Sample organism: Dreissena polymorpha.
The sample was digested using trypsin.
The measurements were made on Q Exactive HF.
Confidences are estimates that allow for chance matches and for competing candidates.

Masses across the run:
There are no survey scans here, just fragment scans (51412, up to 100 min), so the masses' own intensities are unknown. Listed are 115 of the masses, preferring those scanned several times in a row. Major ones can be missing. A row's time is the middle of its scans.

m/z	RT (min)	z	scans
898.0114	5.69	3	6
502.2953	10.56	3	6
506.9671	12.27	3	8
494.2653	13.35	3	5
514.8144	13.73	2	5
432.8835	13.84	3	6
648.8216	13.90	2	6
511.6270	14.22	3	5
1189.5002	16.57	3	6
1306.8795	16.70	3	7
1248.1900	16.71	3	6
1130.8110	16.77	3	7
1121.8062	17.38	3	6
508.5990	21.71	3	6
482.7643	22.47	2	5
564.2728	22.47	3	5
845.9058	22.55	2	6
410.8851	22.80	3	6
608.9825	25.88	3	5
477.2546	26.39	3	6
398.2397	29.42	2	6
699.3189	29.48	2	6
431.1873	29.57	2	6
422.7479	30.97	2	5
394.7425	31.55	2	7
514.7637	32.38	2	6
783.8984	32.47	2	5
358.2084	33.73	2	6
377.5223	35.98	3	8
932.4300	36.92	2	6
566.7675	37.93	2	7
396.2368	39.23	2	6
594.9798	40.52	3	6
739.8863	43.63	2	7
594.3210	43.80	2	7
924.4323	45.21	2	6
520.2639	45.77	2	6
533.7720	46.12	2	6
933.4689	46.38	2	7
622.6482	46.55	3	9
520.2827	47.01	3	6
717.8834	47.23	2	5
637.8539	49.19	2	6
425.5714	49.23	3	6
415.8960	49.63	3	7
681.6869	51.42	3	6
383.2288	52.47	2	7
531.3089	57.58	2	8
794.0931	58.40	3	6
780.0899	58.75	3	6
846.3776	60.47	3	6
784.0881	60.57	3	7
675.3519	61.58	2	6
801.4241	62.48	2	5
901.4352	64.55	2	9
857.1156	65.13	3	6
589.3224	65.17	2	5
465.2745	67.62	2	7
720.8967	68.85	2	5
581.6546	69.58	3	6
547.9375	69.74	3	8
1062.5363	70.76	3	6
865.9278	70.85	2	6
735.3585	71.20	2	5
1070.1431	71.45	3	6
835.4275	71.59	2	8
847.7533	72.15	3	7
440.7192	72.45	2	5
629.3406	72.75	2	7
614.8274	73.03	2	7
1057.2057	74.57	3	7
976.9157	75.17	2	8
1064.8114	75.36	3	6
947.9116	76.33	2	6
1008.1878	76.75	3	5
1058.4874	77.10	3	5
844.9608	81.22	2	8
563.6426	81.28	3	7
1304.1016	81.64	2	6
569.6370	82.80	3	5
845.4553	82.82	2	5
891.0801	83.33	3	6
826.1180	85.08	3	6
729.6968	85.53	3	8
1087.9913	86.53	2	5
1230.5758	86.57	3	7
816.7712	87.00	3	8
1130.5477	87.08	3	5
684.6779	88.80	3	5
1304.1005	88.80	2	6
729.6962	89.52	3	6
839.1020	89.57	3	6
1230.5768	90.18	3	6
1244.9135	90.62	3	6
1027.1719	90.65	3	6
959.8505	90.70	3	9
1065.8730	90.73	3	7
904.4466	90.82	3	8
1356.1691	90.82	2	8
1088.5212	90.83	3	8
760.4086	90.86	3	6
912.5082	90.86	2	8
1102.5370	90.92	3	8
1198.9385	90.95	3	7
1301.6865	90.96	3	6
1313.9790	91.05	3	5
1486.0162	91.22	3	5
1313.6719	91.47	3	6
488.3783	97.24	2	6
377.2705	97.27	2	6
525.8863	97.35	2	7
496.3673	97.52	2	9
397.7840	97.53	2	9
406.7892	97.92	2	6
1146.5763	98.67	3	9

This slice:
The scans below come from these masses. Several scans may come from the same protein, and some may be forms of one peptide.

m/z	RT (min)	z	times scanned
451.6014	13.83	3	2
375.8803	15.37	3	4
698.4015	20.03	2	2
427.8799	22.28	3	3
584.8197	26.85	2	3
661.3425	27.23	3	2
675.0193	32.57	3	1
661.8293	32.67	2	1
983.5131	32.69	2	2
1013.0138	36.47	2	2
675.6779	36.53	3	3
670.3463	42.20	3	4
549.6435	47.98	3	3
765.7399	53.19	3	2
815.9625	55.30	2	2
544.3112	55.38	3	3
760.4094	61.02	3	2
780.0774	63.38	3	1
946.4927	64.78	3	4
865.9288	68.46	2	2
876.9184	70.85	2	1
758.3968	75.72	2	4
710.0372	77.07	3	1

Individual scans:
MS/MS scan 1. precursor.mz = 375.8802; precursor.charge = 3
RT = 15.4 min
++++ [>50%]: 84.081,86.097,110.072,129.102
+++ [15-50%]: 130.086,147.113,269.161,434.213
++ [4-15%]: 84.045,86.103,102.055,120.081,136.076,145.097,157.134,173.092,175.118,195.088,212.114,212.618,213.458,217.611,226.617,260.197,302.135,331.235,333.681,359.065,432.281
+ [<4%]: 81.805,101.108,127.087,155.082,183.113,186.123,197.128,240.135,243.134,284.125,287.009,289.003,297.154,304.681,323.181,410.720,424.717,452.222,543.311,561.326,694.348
Peptide matches:
1. HGKEIETAIK	near certain, 99%
Annotation:
147.113	y1
260.197	y2
331.235	y3
432.281	y4
561.326	y5
195.088	b2
323.181	b3
452.222	b4
226.617	b4(2+)
694.348	b6
129.102	y1-18
130.086	y1-17
543.311	y5-18
434.213	b4-18
217.611	b4-18(2+)
424.717	b8-18(2+)
145.097	int. TA-28
155.082	int. TA-18
173.092	int. TA
186.123	int. GK
243.134	int. EI
284.125	int. ETA-18
302.135	int. ETA
84.045	imm E-18
84.081	imm K-17
86.097	imm L/I
101.108	imm K
102.055	imm E
110.072	imm H

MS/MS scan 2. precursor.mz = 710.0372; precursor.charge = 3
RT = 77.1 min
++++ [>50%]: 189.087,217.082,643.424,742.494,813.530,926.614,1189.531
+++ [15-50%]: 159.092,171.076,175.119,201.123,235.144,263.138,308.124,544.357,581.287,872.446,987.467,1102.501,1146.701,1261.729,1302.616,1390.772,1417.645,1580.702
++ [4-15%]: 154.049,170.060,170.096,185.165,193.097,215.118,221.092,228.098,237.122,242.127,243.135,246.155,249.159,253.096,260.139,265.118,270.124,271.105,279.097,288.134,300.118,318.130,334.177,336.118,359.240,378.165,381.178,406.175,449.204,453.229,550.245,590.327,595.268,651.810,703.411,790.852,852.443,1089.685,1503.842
Peptide matches:
1. SETSGYLEDGYLAVVK(cam)LAR	very likely, 90%
Annotation:
175.119	y1
246.155	y2
359.240	y3
544.357	y4
643.424	y5
742.494	y6
813.530	y7
926.614	y8
1089.685	y9
1146.701	y10
1261.729	y11
1390.772	y12
1503.842	y13
217.082	b2
318.130	b3
300.118	b3-18
189.087	a2
193.097	int. GY-28
221.092	int. GY
243.135	int. LE
308.124	int. SGY
334.177	int. GYL
336.118	int. DGY
449.204	int. DGYL

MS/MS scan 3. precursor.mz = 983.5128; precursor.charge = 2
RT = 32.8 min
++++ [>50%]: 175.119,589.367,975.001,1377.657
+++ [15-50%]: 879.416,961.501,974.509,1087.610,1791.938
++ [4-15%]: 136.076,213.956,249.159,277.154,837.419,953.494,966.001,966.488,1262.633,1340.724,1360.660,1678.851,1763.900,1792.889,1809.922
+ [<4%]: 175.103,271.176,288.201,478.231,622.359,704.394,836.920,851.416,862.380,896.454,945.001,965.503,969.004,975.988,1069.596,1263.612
Peptide matches:
1. LYNSMNRPGTKDSTLIR	near certain, 99%
Annotation:
175.119	y1
288.201	y2
589.367	y5
704.394	y6
1087.610	y10
622.359	y11(2+)
277.154	b2
478.231	b4
879.416	b7
1262.633	b11
1377.657	b12
896.454	b16(2+)
271.176	y2-17
1069.596	y10-18
1340.724	y12-17
836.920	y15-17(2+)
862.380	b7-17
249.159	a2
851.416	a7
974.509	precursor-18(2+)
975.001	precursor-17(2+)
136.076	imm Y
837.419	y15-17(2+)+i

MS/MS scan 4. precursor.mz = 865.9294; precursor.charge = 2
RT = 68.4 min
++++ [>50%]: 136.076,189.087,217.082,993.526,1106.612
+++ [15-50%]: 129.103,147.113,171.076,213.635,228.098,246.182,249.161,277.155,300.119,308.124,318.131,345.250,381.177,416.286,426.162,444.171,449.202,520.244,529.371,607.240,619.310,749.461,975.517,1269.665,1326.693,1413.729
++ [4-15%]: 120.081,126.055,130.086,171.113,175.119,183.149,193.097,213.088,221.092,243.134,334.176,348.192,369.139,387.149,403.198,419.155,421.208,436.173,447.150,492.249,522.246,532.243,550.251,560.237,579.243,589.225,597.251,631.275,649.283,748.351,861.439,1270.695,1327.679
Compared with scan 2, this peptide measures about 397.25 Da lighter. The peaks in common include that scan's b2 and b3. Moved by the same mass: that scan's y4 to 147.113 (y1 here), y5 to 246.182 (y2 here), y6 to 345.250 (y3 here), y7 to 416.286 (y4 here), y8 to 529.371 (y5 here).
Peptide matches:
1. SETSGYLEDGYLAVVK	near certain, 99%
Annotation:
147.113	y1
246.182	y2
345.250	y3
416.286	y4
529.371	y5
749.461	y7
993.526	y9
1106.612	y10
1269.665	y11
1326.693	y12
1413.729	y13
217.082	b2
318.131	b3
129.103	y1-18
130.086	y1-17
975.517	y9-18
300.119	b3-18
387.149	b4-18
444.171	b5-18
607.240	b6-18
189.087	a2
171.113	int. AV
193.097	int. GY-28
221.092	int. GY
243.134	int. LE
249.161	int. YL-28
277.155	int. YL
308.124	int. SGY
334.176	int. GYL
348.192	int. YLA
421.208	int. SGYL
449.202	int. DGYL
136.076	imm Y

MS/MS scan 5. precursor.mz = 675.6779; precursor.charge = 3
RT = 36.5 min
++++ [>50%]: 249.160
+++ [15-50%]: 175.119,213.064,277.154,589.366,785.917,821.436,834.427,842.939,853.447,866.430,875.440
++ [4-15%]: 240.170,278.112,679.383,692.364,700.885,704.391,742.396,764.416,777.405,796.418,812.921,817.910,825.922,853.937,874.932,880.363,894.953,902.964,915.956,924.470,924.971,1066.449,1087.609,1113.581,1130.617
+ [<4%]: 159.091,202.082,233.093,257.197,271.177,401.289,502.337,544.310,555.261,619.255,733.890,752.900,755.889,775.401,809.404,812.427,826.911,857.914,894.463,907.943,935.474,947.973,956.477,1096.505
Peptide matches: unknown

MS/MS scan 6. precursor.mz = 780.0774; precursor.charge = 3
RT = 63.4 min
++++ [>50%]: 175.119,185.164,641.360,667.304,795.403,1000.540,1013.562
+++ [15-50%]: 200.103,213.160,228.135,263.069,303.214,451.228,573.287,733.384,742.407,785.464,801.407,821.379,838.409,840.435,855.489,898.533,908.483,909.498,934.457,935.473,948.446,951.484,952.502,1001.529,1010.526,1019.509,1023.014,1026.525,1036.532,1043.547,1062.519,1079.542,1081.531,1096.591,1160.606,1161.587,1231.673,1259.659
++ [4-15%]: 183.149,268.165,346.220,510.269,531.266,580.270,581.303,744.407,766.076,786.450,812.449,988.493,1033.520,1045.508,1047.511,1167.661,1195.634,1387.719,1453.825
Peptide matches:
1. VIVTRSEIDM(ox)VQIK(carb)SEFER	very likely, 90%
Annotation:
175.119	y1
451.228	y3
580.270	y4
667.304	y5
838.409	y6
951.484	y7
1079.542	y8
213.160	b2
898.533	b8
1013.562	b9
1160.606	b10
1259.659	b11
1387.719	b12
821.379	y6-17
934.457	y7-17
1062.519	y8-17
531.266	y8-18(2+)
1161.587	y9-17
581.303	y9-17(2+)
1096.591	b10-64
935.473	b16-18(2+)
185.164	a2
1231.673	a11
228.135	int. VQ
263.069	int. DM(ox)

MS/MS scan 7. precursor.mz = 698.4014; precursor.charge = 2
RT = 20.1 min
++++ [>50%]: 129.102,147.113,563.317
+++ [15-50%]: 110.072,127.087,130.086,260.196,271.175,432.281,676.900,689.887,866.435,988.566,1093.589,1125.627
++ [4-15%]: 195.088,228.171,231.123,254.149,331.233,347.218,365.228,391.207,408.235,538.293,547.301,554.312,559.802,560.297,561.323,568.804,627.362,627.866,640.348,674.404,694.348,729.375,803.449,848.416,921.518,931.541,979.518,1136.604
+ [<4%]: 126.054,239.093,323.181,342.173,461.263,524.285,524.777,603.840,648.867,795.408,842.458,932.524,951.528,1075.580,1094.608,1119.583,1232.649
Relative to scan 1, this peptide measures about 270.17 Da heavier. Recurring here: that scan's y1, y2, y3, y4 and y5.
Peptide matches:
1. VK(carb)HGKEIETAIK	likely, 80%
2. (carb)-VKHGKEIETAIK	long shot, 5%
Positional isomers that this scan does not fully resolve.
Annotation (first sequence):
147.113	y1
260.196	y2
331.233	y3
432.281	y4
561.323	y5
674.404	y6
803.449	y7
931.541	y8
988.566	y9
1125.627	y10
563.317	y10(2+)
648.867	y11(2+)
271.175	b2
408.235	b3
1136.604	b10
568.804	b10(2+)
129.102	y1-18
130.086	y1-17
554.312	y10-18(2+)
640.348	y11-17(2+)
254.149	b2-17
391.207	b3-17
524.285	b9-18(2+)
524.777	b9-17(2+)
1119.583	b10-17
559.802	b10-18(2+)
560.297	b10-17(2+)
689.887	precursor-17(2+)
195.088	int. HG
323.181	int. HGK
110.072	imm H

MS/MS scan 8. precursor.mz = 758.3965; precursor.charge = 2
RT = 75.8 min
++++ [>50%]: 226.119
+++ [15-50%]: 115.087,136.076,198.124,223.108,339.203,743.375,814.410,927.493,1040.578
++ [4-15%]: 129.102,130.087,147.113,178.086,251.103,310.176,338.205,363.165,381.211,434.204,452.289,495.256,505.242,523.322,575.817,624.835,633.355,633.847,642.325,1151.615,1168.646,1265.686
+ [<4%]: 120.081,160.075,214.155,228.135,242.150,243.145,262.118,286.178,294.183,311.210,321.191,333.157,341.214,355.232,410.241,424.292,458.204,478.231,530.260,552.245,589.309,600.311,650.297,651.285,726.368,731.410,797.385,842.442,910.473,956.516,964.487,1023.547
Peptide matches:
1. SYPQLLATFNAYK	near certain, 99%
Annotation:
147.113	y1
310.176	y2
381.211	y3
495.256	y4
642.325	y5
743.375	y6
814.410	y7
927.493	y8
1040.578	y9
1168.646	y10
1265.686	y11
251.103	b2
129.102	y1-18
130.087	y1-17
478.231	y4-17
797.385	y7-17
910.473	y8-17
1023.547	y9-17
1151.615	y10-17
575.817	y10-18(2+)
624.835	y11-17(2+)
458.204	b4-18
223.108	a2
198.124	int. PQ-28
214.155	int. QL-28
226.119	int. PQ
242.150	int. QL
262.118	int. FN
286.178	int. LAT
333.157	int. FNA
339.203	int. PQL
355.232	int. QLL
363.165	int. TFN
434.204	int. ATFN
452.289	int. PQLL
523.322	int. PQLLA
120.081	imm F
136.076	imm Y

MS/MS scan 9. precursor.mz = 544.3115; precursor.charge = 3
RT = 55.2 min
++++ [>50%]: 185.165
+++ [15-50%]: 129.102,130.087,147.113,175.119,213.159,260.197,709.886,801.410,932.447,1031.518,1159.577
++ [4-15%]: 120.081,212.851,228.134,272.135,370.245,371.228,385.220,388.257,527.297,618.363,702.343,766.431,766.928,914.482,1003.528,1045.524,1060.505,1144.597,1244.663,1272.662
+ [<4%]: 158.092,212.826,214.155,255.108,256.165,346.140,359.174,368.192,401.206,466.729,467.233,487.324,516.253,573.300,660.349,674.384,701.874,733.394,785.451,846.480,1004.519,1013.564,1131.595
Peptide matches:
1. VIVTRSEIDMVQIK	near certain, 99%
Annotation:
147.113	y1
260.197	y2
388.257	y3
487.324	y4
618.363	y5
733.394	y6
846.480	y7
660.349	y11(2+)
709.886	y12(2+)
766.431	y13(2+)
213.159	b2
785.451	b7
1013.564	b9
1144.597	b10
129.102	y1-18
130.087	y1-17
370.245	y3-18
371.228	y3-17
1045.524	y9-17
185.165	a2
228.134	int. VQ
346.140	int. DMV
359.174	int. MVQ
766.928	y13(2+)+i

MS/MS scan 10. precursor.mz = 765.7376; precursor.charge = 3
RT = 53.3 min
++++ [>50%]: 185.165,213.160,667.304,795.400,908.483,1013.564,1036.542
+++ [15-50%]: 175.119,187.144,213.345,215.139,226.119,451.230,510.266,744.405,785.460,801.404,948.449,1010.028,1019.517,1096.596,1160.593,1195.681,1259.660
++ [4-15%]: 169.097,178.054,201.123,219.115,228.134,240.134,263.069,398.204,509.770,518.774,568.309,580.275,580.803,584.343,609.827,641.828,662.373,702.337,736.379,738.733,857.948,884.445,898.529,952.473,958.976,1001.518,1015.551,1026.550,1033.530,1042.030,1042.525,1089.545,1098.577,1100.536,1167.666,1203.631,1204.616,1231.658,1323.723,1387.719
Relative to scan 6, this peptide measures about 43.02 Da lighter. The peaks in common include scan 6's b9, b10, b11, b12, y1, y3, y4 and y5. Shifted by that mass: that scan's y6 to 795.400, y7 to 908.483, y8 to 1036.542.
Peptide matches:
1. VIVTRSEIDM(ox)VQIKSEFER	near certain, 99%
Annotation:
175.119	y1
451.230	y3
226.119	y3(2+)
580.275	y4
667.304	y5
795.400	y6
398.204	y6(2+)
908.483	y7
1036.542	y8
518.774	y8(2+)
568.309	y9(2+)
641.828	y10(2+)
1042.030	y17(2+)
1098.577	y18(2+)
213.160	b2
898.529	b8
1013.564	b9
1160.593	b10
580.803	b10(2+)
1259.660	b11
1387.719	b12
1019.517	y8-17
509.770	y8-18(2+)
510.266	y8-17(2+)
609.827	y10-64(2+)
1010.028	y17-64(2+)
1096.596	b10-64
1323.723	b12-64
185.165	a2
744.405	precursor-64(3+)
201.123	int. VT
228.134	int. VQ
263.069	int. DM(ox)
1042.525	y17(2+)+i

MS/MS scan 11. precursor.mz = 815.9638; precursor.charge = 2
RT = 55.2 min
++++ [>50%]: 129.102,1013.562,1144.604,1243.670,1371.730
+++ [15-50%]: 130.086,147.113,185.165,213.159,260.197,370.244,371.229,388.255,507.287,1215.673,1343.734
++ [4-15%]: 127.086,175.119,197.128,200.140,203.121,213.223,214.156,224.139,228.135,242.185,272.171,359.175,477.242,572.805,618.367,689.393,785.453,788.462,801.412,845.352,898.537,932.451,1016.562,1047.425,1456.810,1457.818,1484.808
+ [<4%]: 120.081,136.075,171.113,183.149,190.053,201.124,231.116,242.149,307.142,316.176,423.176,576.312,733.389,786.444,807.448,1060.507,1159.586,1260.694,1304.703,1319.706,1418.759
The same neutral mass as scan 9, in a different charge state and at about the same time. Recurring here: that scan's b7, b9, b10, y1, y2, y3, y5 and y6.
Peptide matches:
1. VIVTRSEIDMVQIK	near certain, 99%
Annotation:
147.113	y1
260.197	y2
388.255	y3
618.367	y5
733.389	y6
1319.706	y11
1418.759	y12
213.159	b2
785.453	b7
898.537	b8
1013.562	b9
507.287	b9(2+)
1144.604	b10
572.805	b10(2+)
1243.670	b11
1371.730	b12
1484.808	b13
129.102	y1-18
130.086	y1-17
242.185	y2-18
370.244	y3-18
371.229	y3-17
185.165	a2
1215.673	a11
1343.734	a12
1456.810	a13
807.448	precursor-17(2+)
200.140	int. VQ-28
201.124	int. VT
203.121	int. MV-28
214.156	int. QI-28
228.135	int. VQ
231.116	int. MV
242.149	int. QI
359.175	int. MVQ
1457.818	a13+i

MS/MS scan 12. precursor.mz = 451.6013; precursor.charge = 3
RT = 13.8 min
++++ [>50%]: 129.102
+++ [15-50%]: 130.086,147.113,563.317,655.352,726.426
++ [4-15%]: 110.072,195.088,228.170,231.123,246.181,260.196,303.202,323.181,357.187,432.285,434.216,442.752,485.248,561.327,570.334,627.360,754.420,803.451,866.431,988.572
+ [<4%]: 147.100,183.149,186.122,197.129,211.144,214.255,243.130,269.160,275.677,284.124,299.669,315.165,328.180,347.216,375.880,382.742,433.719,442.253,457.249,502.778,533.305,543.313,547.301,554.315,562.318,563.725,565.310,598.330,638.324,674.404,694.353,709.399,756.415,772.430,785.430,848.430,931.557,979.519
Against scan 1, the neutral mass is about 227.16 Da heavier. Recurring here: that scan's y1, y2, y4 and y5.
Peptide matches:
1. VKHGKEIETAIK	near certain, 99%
Annotation:
147.113	y1
260.196	y2
432.285	y4
561.327	y5
674.404	y6
803.451	y7
931.557	y8
988.572	y9
563.317	y10(2+)
375.880	y10(3+)
627.360	y11(2+)
228.170	b2
275.677	b5(2+)
547.301	b10(2+)
129.102	y1-18
130.086	y1-17
543.313	y5-18
785.430	y7-18
554.315	y10-18(2+)
211.144	b2-17
347.216	b3-18
502.778	b9-18(2+)
315.165	int. GKE
323.181	int. KHG
110.072	imm H

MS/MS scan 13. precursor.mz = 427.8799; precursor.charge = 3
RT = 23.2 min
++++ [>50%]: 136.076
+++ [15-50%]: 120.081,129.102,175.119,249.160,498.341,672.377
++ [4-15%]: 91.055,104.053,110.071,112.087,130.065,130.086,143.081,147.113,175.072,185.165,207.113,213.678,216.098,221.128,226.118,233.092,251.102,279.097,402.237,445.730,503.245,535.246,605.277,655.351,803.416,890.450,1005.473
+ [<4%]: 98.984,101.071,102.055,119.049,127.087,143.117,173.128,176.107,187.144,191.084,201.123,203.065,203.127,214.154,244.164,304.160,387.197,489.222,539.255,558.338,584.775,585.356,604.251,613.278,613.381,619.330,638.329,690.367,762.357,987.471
Peptide matches:
1. LYN(deam)SMNRPGTK	near certain, 99%
Annotation:
147.113	y1
402.237	y4
558.338	y5
672.377	y6
803.416	y7
890.450	y8
445.730	y8(2+)
1005.473	y9
503.245	y9(2+)
584.775	y10(2+)
489.222	b8(2+)
129.102	y1-18
130.086	y1-17
655.351	y6-17
987.471	y9-18
249.160	a2
175.072	int. N(deam)S-28
203.065	int. N(deam)S
251.102	int. YN(deam)-28
279.097	int. YN(deam)
104.053	imm M
112.087	imm R-17
136.076	imm Y

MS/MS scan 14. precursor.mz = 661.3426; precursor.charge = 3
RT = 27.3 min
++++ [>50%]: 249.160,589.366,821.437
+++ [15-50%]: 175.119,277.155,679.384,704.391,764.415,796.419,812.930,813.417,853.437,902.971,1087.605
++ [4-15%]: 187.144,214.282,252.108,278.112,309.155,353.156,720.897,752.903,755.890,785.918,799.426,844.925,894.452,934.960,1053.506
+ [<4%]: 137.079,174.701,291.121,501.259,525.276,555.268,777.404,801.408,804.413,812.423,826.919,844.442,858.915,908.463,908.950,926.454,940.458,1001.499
Against scan 3, the neutral mass is about 15.99 Da heavier. Shared peaks include scan 3's b2, y1, y5, y6 and y10.
Peptide matches:
1. LYNSM(ox)NRPGTKDSTLIR	near certain, 99%
Annotation:
175.119	y1
589.366	y5
704.391	y6
1087.605	y10
679.384	y12(2+)
752.903	y13(2+)
796.419	y14(2+)
853.437	y15(2+)
934.960	y16(2+)
277.155	b2
720.897	y13-64(2+)
764.415	y14-64(2+)
821.437	y15-64(2+)
844.442	y15-18(2+)
844.925	y15-17(2+)
902.971	y16-64(2+)
926.454	y16-17(2+)
249.160	a2
278.112	int. YN

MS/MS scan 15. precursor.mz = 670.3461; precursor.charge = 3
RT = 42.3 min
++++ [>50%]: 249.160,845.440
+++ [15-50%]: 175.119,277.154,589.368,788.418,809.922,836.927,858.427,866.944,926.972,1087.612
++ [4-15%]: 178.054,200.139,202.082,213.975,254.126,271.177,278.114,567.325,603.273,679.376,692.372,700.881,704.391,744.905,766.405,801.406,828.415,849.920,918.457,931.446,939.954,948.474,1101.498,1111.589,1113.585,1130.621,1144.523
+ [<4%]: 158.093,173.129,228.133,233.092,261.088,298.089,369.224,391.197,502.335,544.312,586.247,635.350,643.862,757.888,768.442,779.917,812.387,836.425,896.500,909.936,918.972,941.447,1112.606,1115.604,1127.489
Against scan 3, the neutral mass is about 43.01 Da heavier. Shared peaks include scan 3's b2, y1, y5 and y6. Moved by the same mass, divided by the ion's charge: scan 3's y10 to 1130.621, y11(2+) to 643.862.
Peptide matches:
1. LYNSMNRPGTK(carb)DSTLIR	very likely, 85%
Annotation:
175.119	y1
502.335	y4
589.368	y5
704.391	y6
1130.621	y10
643.862	y11(2+)
700.881	y12(2+)
766.405	y13(2+)
809.922	y14(2+)
866.944	y15(2+)
948.474	y16(2+)
277.154	b2
391.197	b3
158.093	y1-17
271.177	y2-17
1112.606	y10-18
1113.585	y10-17
635.350	y11-17(2+)
692.372	y12-17(2+)
757.888	y13-17(2+)
801.406	y14-17(2+)
858.427	y15-17(2+)
939.954	y16-17(2+)
249.160	a2
202.082	int. NS
278.114	int. YN

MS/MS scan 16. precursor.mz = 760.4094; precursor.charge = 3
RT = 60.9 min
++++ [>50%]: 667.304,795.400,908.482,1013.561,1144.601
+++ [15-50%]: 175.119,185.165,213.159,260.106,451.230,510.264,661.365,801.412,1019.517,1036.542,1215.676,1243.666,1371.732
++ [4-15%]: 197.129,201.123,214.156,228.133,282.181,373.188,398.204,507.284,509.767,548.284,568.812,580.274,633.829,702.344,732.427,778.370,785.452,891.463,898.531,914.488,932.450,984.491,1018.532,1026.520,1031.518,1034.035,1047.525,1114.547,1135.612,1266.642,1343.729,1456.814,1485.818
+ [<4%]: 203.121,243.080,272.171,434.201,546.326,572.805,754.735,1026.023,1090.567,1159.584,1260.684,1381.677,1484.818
Compared with scan 10, the neutral mass is about 15.98 Da lighter. The peaks in common include that scan's y1, y3, y4, y5, y6, y6(2+), y7 and y8. Shifted by that mass, divided by the ion's charge: that scan's b10 to 1144.601, b10(2+) to 572.805, b11 to 1243.666, b12 to 1371.732, y10(2+) to 633.829.
Peptide matches:
1. VIVTRSEIDMVQIKSEFER	near certain, 99%
Annotation:
175.119	y1
451.230	y3
580.274	y4
667.304	y5
795.400	y6
398.204	y6(2+)
908.482	y7
1036.542	y8
1135.612	y9
1266.642	y10
633.829	y10(2+)
1381.677	y11
984.491	y16(2+)
1034.035	y17(2+)
1090.567	y18(2+)
213.159	b2
785.452	b7
898.531	b8
1013.561	b9
507.284	b9(2+)
1144.601	b10
572.805	b10(2+)
1243.666	b11
1371.732	b12
1484.818	b13
434.201	y3-17
778.370	y6-17
891.463	y7-17
1018.532	y8-18
1019.517	y8-17
509.767	y8-18(2+)
510.264	y8-17(2+)
185.165	a2
1215.676	a11
1343.729	a12
1456.814	a13
754.735	precursor-17(3+)
201.123	int. VT
228.133	int. VQ
1485.818	b13+i

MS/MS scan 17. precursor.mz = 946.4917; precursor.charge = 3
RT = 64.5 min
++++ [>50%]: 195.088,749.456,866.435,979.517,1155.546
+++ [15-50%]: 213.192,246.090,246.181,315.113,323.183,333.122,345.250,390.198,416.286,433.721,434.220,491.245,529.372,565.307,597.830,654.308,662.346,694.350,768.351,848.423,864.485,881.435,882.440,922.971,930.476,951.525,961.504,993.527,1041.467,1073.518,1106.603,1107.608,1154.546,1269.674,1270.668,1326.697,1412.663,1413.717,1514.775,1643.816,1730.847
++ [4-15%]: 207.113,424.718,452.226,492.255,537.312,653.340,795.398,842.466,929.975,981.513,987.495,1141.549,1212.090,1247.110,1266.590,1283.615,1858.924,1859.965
Compared with scan 4, the neutral mass is about 1106.61 Da heavier. Shared peaks include scan 4's y4, y5, y7, y9, y10, y11, y12 and y13.
Peptide matches:
1. HGKEIETAIKSETSGYLEDGYLAVVK	near certain, 99%
Annotation:
246.181	y2
345.250	y3
416.286	y4
529.372	y5
749.456	y7
864.485	y8
993.527	y9
1106.603	y10
1269.674	y11
1326.697	y12
1413.717	y13
1514.775	y14
1643.816	y15
1730.847	y16
1858.924	y17
929.975	y17(2+)
195.088	b2
323.183	b3
452.226	b4
565.307	b5
694.350	b6
795.398	b7
866.435	b8
433.721	b8(2+)
979.517	b9
1107.608	b10
597.830	b11(2+)
662.346	b12(2+)
922.971	b17(2+)
987.495	b18(2+)
1073.518	b20(2+)
1247.110	b23(2+)
434.220	b4-18
848.423	b8-18
424.718	b8-18(2+)
961.504	b9-18
653.340	b12-18(2+)
537.312	a5
951.525	a9
1270.668	y11+i

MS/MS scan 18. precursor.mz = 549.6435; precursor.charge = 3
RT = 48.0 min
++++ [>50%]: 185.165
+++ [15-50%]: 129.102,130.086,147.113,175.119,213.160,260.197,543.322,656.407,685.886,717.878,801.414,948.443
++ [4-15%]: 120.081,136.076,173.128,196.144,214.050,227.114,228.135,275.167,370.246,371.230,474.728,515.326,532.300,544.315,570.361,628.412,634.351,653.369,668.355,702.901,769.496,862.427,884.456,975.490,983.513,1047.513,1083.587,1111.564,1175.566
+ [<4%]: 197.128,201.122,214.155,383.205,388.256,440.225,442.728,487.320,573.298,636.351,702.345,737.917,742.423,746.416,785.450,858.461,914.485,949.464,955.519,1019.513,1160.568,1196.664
Compared with scan 11, this peptide measures about 16.00 Da heavier. Shared peaks include scan 11's b2, b7, y1, y2 and y3. Moved by the same mass: that scan's y5 to 634.351.
Peptide matches:
1. VIVTRSEIDM(ox)VQIK	near certain, 99%
Annotation:
147.113	y1
260.197	y2
388.256	y3
487.320	y4
634.351	y5
668.355	y11(2+)
717.878	y12(2+)
213.160	b2
656.407	b6
785.450	b7
129.102	y1-18
130.086	y1-17
370.246	y3-18
371.230	y3-17
570.361	y5-64
636.351	y11-64(2+)
685.886	y12-64(2+)
185.165	a2
628.412	a6

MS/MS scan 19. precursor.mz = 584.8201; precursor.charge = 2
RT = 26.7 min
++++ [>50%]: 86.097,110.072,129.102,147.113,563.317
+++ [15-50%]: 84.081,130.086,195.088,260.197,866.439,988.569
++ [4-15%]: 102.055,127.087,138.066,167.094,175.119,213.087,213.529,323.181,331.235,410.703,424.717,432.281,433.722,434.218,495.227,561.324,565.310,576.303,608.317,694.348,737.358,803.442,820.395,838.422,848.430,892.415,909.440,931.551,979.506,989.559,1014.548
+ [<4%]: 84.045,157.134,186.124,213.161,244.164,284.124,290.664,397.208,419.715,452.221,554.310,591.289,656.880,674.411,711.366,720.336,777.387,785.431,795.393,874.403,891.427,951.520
Relative to scan 1, the neutral mass is about 43.01 Da heavier. The peaks in common include that scan's b2, y1, y2, y3, y4 and y5. Moved by the same mass: scan 1's b4 to 495.227, b6 to 737.358.
Peptide matches:
1. HGK(carb)EIETAIK	very likely, 85%
Annotation:
147.113	y1
260.197	y2
331.235	y3
432.281	y4
561.324	y5
674.411	y6
803.442	y7
195.088	b2
495.227	b4
608.317	b5
737.358	b6
419.715	b7(2+)
909.440	b8
129.102	y1-18
130.086	y1-17
785.431	y7-18
1014.548	y9-17
591.289	b5-17
720.336	b6-17
820.395	b7-18
410.703	b7-18(2+)
891.427	b8-18
892.415	b8-17
167.094	a2
576.303	precursor-17(2+)
84.045	imm E-18
84.081	imm K-17
86.097	imm L/I
102.055	imm E
110.072	imm H

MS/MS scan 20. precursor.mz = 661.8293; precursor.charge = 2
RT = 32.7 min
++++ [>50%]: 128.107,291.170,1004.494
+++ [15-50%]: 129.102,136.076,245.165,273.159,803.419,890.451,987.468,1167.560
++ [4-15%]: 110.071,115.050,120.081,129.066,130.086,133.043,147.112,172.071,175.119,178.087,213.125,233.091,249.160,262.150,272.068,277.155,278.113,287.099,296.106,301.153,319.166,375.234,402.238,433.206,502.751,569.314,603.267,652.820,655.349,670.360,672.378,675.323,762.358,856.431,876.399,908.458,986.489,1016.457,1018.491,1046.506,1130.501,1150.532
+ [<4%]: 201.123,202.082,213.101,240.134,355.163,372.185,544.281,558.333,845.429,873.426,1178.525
Relative to scan 13, this peptide measures about 41.03 Da heavier. The peaks in common include that scan's y1, y4, y5, y6, y7 and y8.
Peptide matches:
1. (ac)-LYNSMNRPGTK	toss-up, 60%
Annotation:
147.112	y1
402.238	y4
558.333	y5
672.378	y6
803.419	y7
890.451	y8
1004.494	y9
502.751	y9(2+)
1167.560	y10
319.166	b2
433.206	b3
1018.491	b8
129.102	y1-18
130.086	y1-17
655.349	y6-17
873.426	y8-17
986.489	y9-18
987.468	y9-17
1150.532	y10-17
301.153	b2-18
128.107	a1
291.170	a2
652.820	precursor-18(2+)
202.082	int. NS
278.113	int. YN
136.076	imm Y

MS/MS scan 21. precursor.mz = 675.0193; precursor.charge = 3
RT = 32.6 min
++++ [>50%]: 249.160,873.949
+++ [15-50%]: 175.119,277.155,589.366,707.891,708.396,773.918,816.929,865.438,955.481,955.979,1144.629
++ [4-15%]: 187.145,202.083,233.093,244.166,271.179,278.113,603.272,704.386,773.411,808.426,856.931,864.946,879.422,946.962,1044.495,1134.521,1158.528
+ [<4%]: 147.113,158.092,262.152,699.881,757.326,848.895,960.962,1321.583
Relative to scan 3, this peptide measures about 57.03 Da heavier. Shared peaks include that scan's b2, b7, y1, y5 and y6. Moved by the same mass: scan 3's y10 to 1144.629.
Peptide matches:
1. LYNSMNRPGTK(cam)DSTLIR	likely, 70%
Annotation:
175.119	y1
589.366	y5
704.386	y6
1144.629	y10
707.891	y12(2+)
773.411	y13(2+)
816.929	y14(2+)
873.949	y15(2+)
955.481	y16(2+)
277.155	b2
879.422	b7
158.092	y1-17
271.179	y2-17
864.946	y15-18(2+)
865.438	y15-17(2+)
946.962	y16-17(2+)
249.160	a2
202.083	int. NS
278.113	int. YN
708.396	y12(2+)+i
773.918	y13(2+)+i
955.979	y16(2+)+i

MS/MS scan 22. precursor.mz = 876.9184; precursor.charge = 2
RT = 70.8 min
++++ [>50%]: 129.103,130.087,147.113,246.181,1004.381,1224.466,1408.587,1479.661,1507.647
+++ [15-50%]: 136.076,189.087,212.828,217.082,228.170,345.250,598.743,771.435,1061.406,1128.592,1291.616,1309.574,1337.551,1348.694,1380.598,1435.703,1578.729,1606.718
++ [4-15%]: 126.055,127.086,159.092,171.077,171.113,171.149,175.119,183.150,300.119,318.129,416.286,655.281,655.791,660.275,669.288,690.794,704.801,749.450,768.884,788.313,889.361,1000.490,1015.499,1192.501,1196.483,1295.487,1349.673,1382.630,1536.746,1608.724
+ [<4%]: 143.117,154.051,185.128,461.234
Compared with scan 4, the neutral mass is about 21.98 Da heavier. Shared peaks include scan 4's b2, b3, y1, y2, y3, y4 and y7. Shifted by that mass: scan 4's y9 to 1015.499, y10 to 1128.592, y12 to 1348.694, y13 to 1435.703.
Peptide matches:
1. SETSGYLEDGYLAVVK plus a sodium ion in place of a proton (+21.982 Da), site not determined	very likely, 90%
Annotation:
147.113	y1
246.181	y2
345.250	y3
416.286	y4
749.450	y7
1015.499	y9
1128.592	y10
1348.694	y12
1435.703	y13
1536.746	y14
768.884	y14(2+)
217.082	b2
318.129	b3
889.361	b8
1004.381	b9
1061.406	b10
1224.466	b11
1337.551	b12
1408.587	b13
1507.647	b14
1606.718	b15
129.103	y1-18
130.087	y1-17
228.170	y2-18
300.119	b3-18
189.087	a2
1380.598	a13
1479.661	a14
1578.729	a15
143.117	int. AV-28
171.113	int. AV
185.128	int. LA
136.076	imm Y

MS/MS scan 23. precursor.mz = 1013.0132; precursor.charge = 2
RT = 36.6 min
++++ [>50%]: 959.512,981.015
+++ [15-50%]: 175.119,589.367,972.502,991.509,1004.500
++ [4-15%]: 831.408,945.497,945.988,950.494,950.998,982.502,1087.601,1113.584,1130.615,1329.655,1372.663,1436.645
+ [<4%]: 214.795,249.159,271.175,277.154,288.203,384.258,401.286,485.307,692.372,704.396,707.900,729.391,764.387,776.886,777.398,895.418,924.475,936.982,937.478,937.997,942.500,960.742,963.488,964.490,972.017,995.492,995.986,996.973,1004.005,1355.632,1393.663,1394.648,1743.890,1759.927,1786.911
Peptide matches:
1. LYNSM(ox)NRPGTK(carb)DSTLIR	toss-up, 40%
Annotation:
175.119	y1
288.203	y2
401.286	y3
589.367	y5
704.396	y6
1130.615	y10
277.154	b2
895.418	b7
1436.645	b12
271.175	y2-17
384.258	y3-17
485.307	y4-17
959.512	y8-17
1113.584	y10-17
692.372	y12-17(2+)
831.408	b7-64
1372.663	b12-64
1786.911	b16-64
249.159	a2
981.015	precursor-64(2+)
1004.005	precursor-18(2+)
1004.500	precursor-17(2+)

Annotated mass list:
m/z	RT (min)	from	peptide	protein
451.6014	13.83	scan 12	VKHGKEIETAIK	Annexin (A0A9D4R6A9)
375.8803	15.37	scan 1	HGKEIETAIK	Annexin (A0A9D4R6A9)
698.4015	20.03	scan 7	VK(carb)HGKEIETAIK (site uncertain)	Annexin (A0A9D4R6A9)
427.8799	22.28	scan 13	LYN(deam)SMNRPGTK	Annexin (A0A9D4R6A9)
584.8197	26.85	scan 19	HGK(carb)EIETAIK	Annexin (A0A9D4R6A9)
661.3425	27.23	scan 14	LYNSM(ox)NRPGTKDSTLIR	Annexin (A0A9D4R6A9)
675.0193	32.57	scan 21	LYNSMNRPGTK(cam)DSTLIR (uncertain)	Annexin (A0A9D4R6A9), if the peptide is right
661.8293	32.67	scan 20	(ac)-LYNSMNRPGTK (uncertain)	Annexin (A0A9D4R6A9), if the peptide is right
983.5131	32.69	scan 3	LYNSMNRPGTKDSTLIR	Annexin (A0A9D4R6A9)
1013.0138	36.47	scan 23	LYNSM(ox)NRPGTK(carb)DSTLIR (only a guess)	Annexin (A0A9D4R6A9), if the peptide is right
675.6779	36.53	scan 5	no label	-
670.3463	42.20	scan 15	LYNSMNRPGTK(carb)DSTLIR	Annexin (A0A9D4R6A9)
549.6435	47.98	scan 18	VIVTRSEIDM(ox)VQIK	Annexin (A0A9D4R6A9)
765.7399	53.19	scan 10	VIVTRSEIDM(ox)VQIKSEFER	Annexin (A0A9D4R6A9)
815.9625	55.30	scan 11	VIVTRSEIDMVQIK	Annexin (A0A9D4R6A9)
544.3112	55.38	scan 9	VIVTRSEIDMVQIK	Annexin (A0A9D4R6A9)
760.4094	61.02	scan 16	VIVTRSEIDMVQIKSEFER	Annexin (A0A9D4R6A9)
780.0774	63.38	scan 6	VIVTRSEIDM(ox)VQIK(carb)SEFER	Annexin (A0A9D4R6A9)
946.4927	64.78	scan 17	HGKEIETAIKSETSGYLEDGYLAVVK	Annexin (A0A9D4R6A9)
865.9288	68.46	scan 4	SETSGYLEDGYLAVVK	Annexin (A0A9D4R6A9)
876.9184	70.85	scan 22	SETSGYLEDGYLAVVK with a sodium ion in place of a proton (+21.982 Da) (unlocalised)	Annexin (A0A9D4R6A9)
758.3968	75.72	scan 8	SYPQLLATFNAYK	Annexin (A0A9D4R6A9)
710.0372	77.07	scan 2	SETSGYLEDGYLAVVK(cam)LAR	Annexin (A0A9D4R6A9)

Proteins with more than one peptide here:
- Scans 1, 2, 3, 4, 6, 7, 8, 9, 10, 11, 12, 13, 14, 15, 16, 17, 18, 19 and 22: 10 peptides of Annexin (DPMN_098065, A0A9D4R6A9). These scans cover residues 211-254 and 264-299 of its 328 residues. Scans 20, 21 and 23 may belong here too.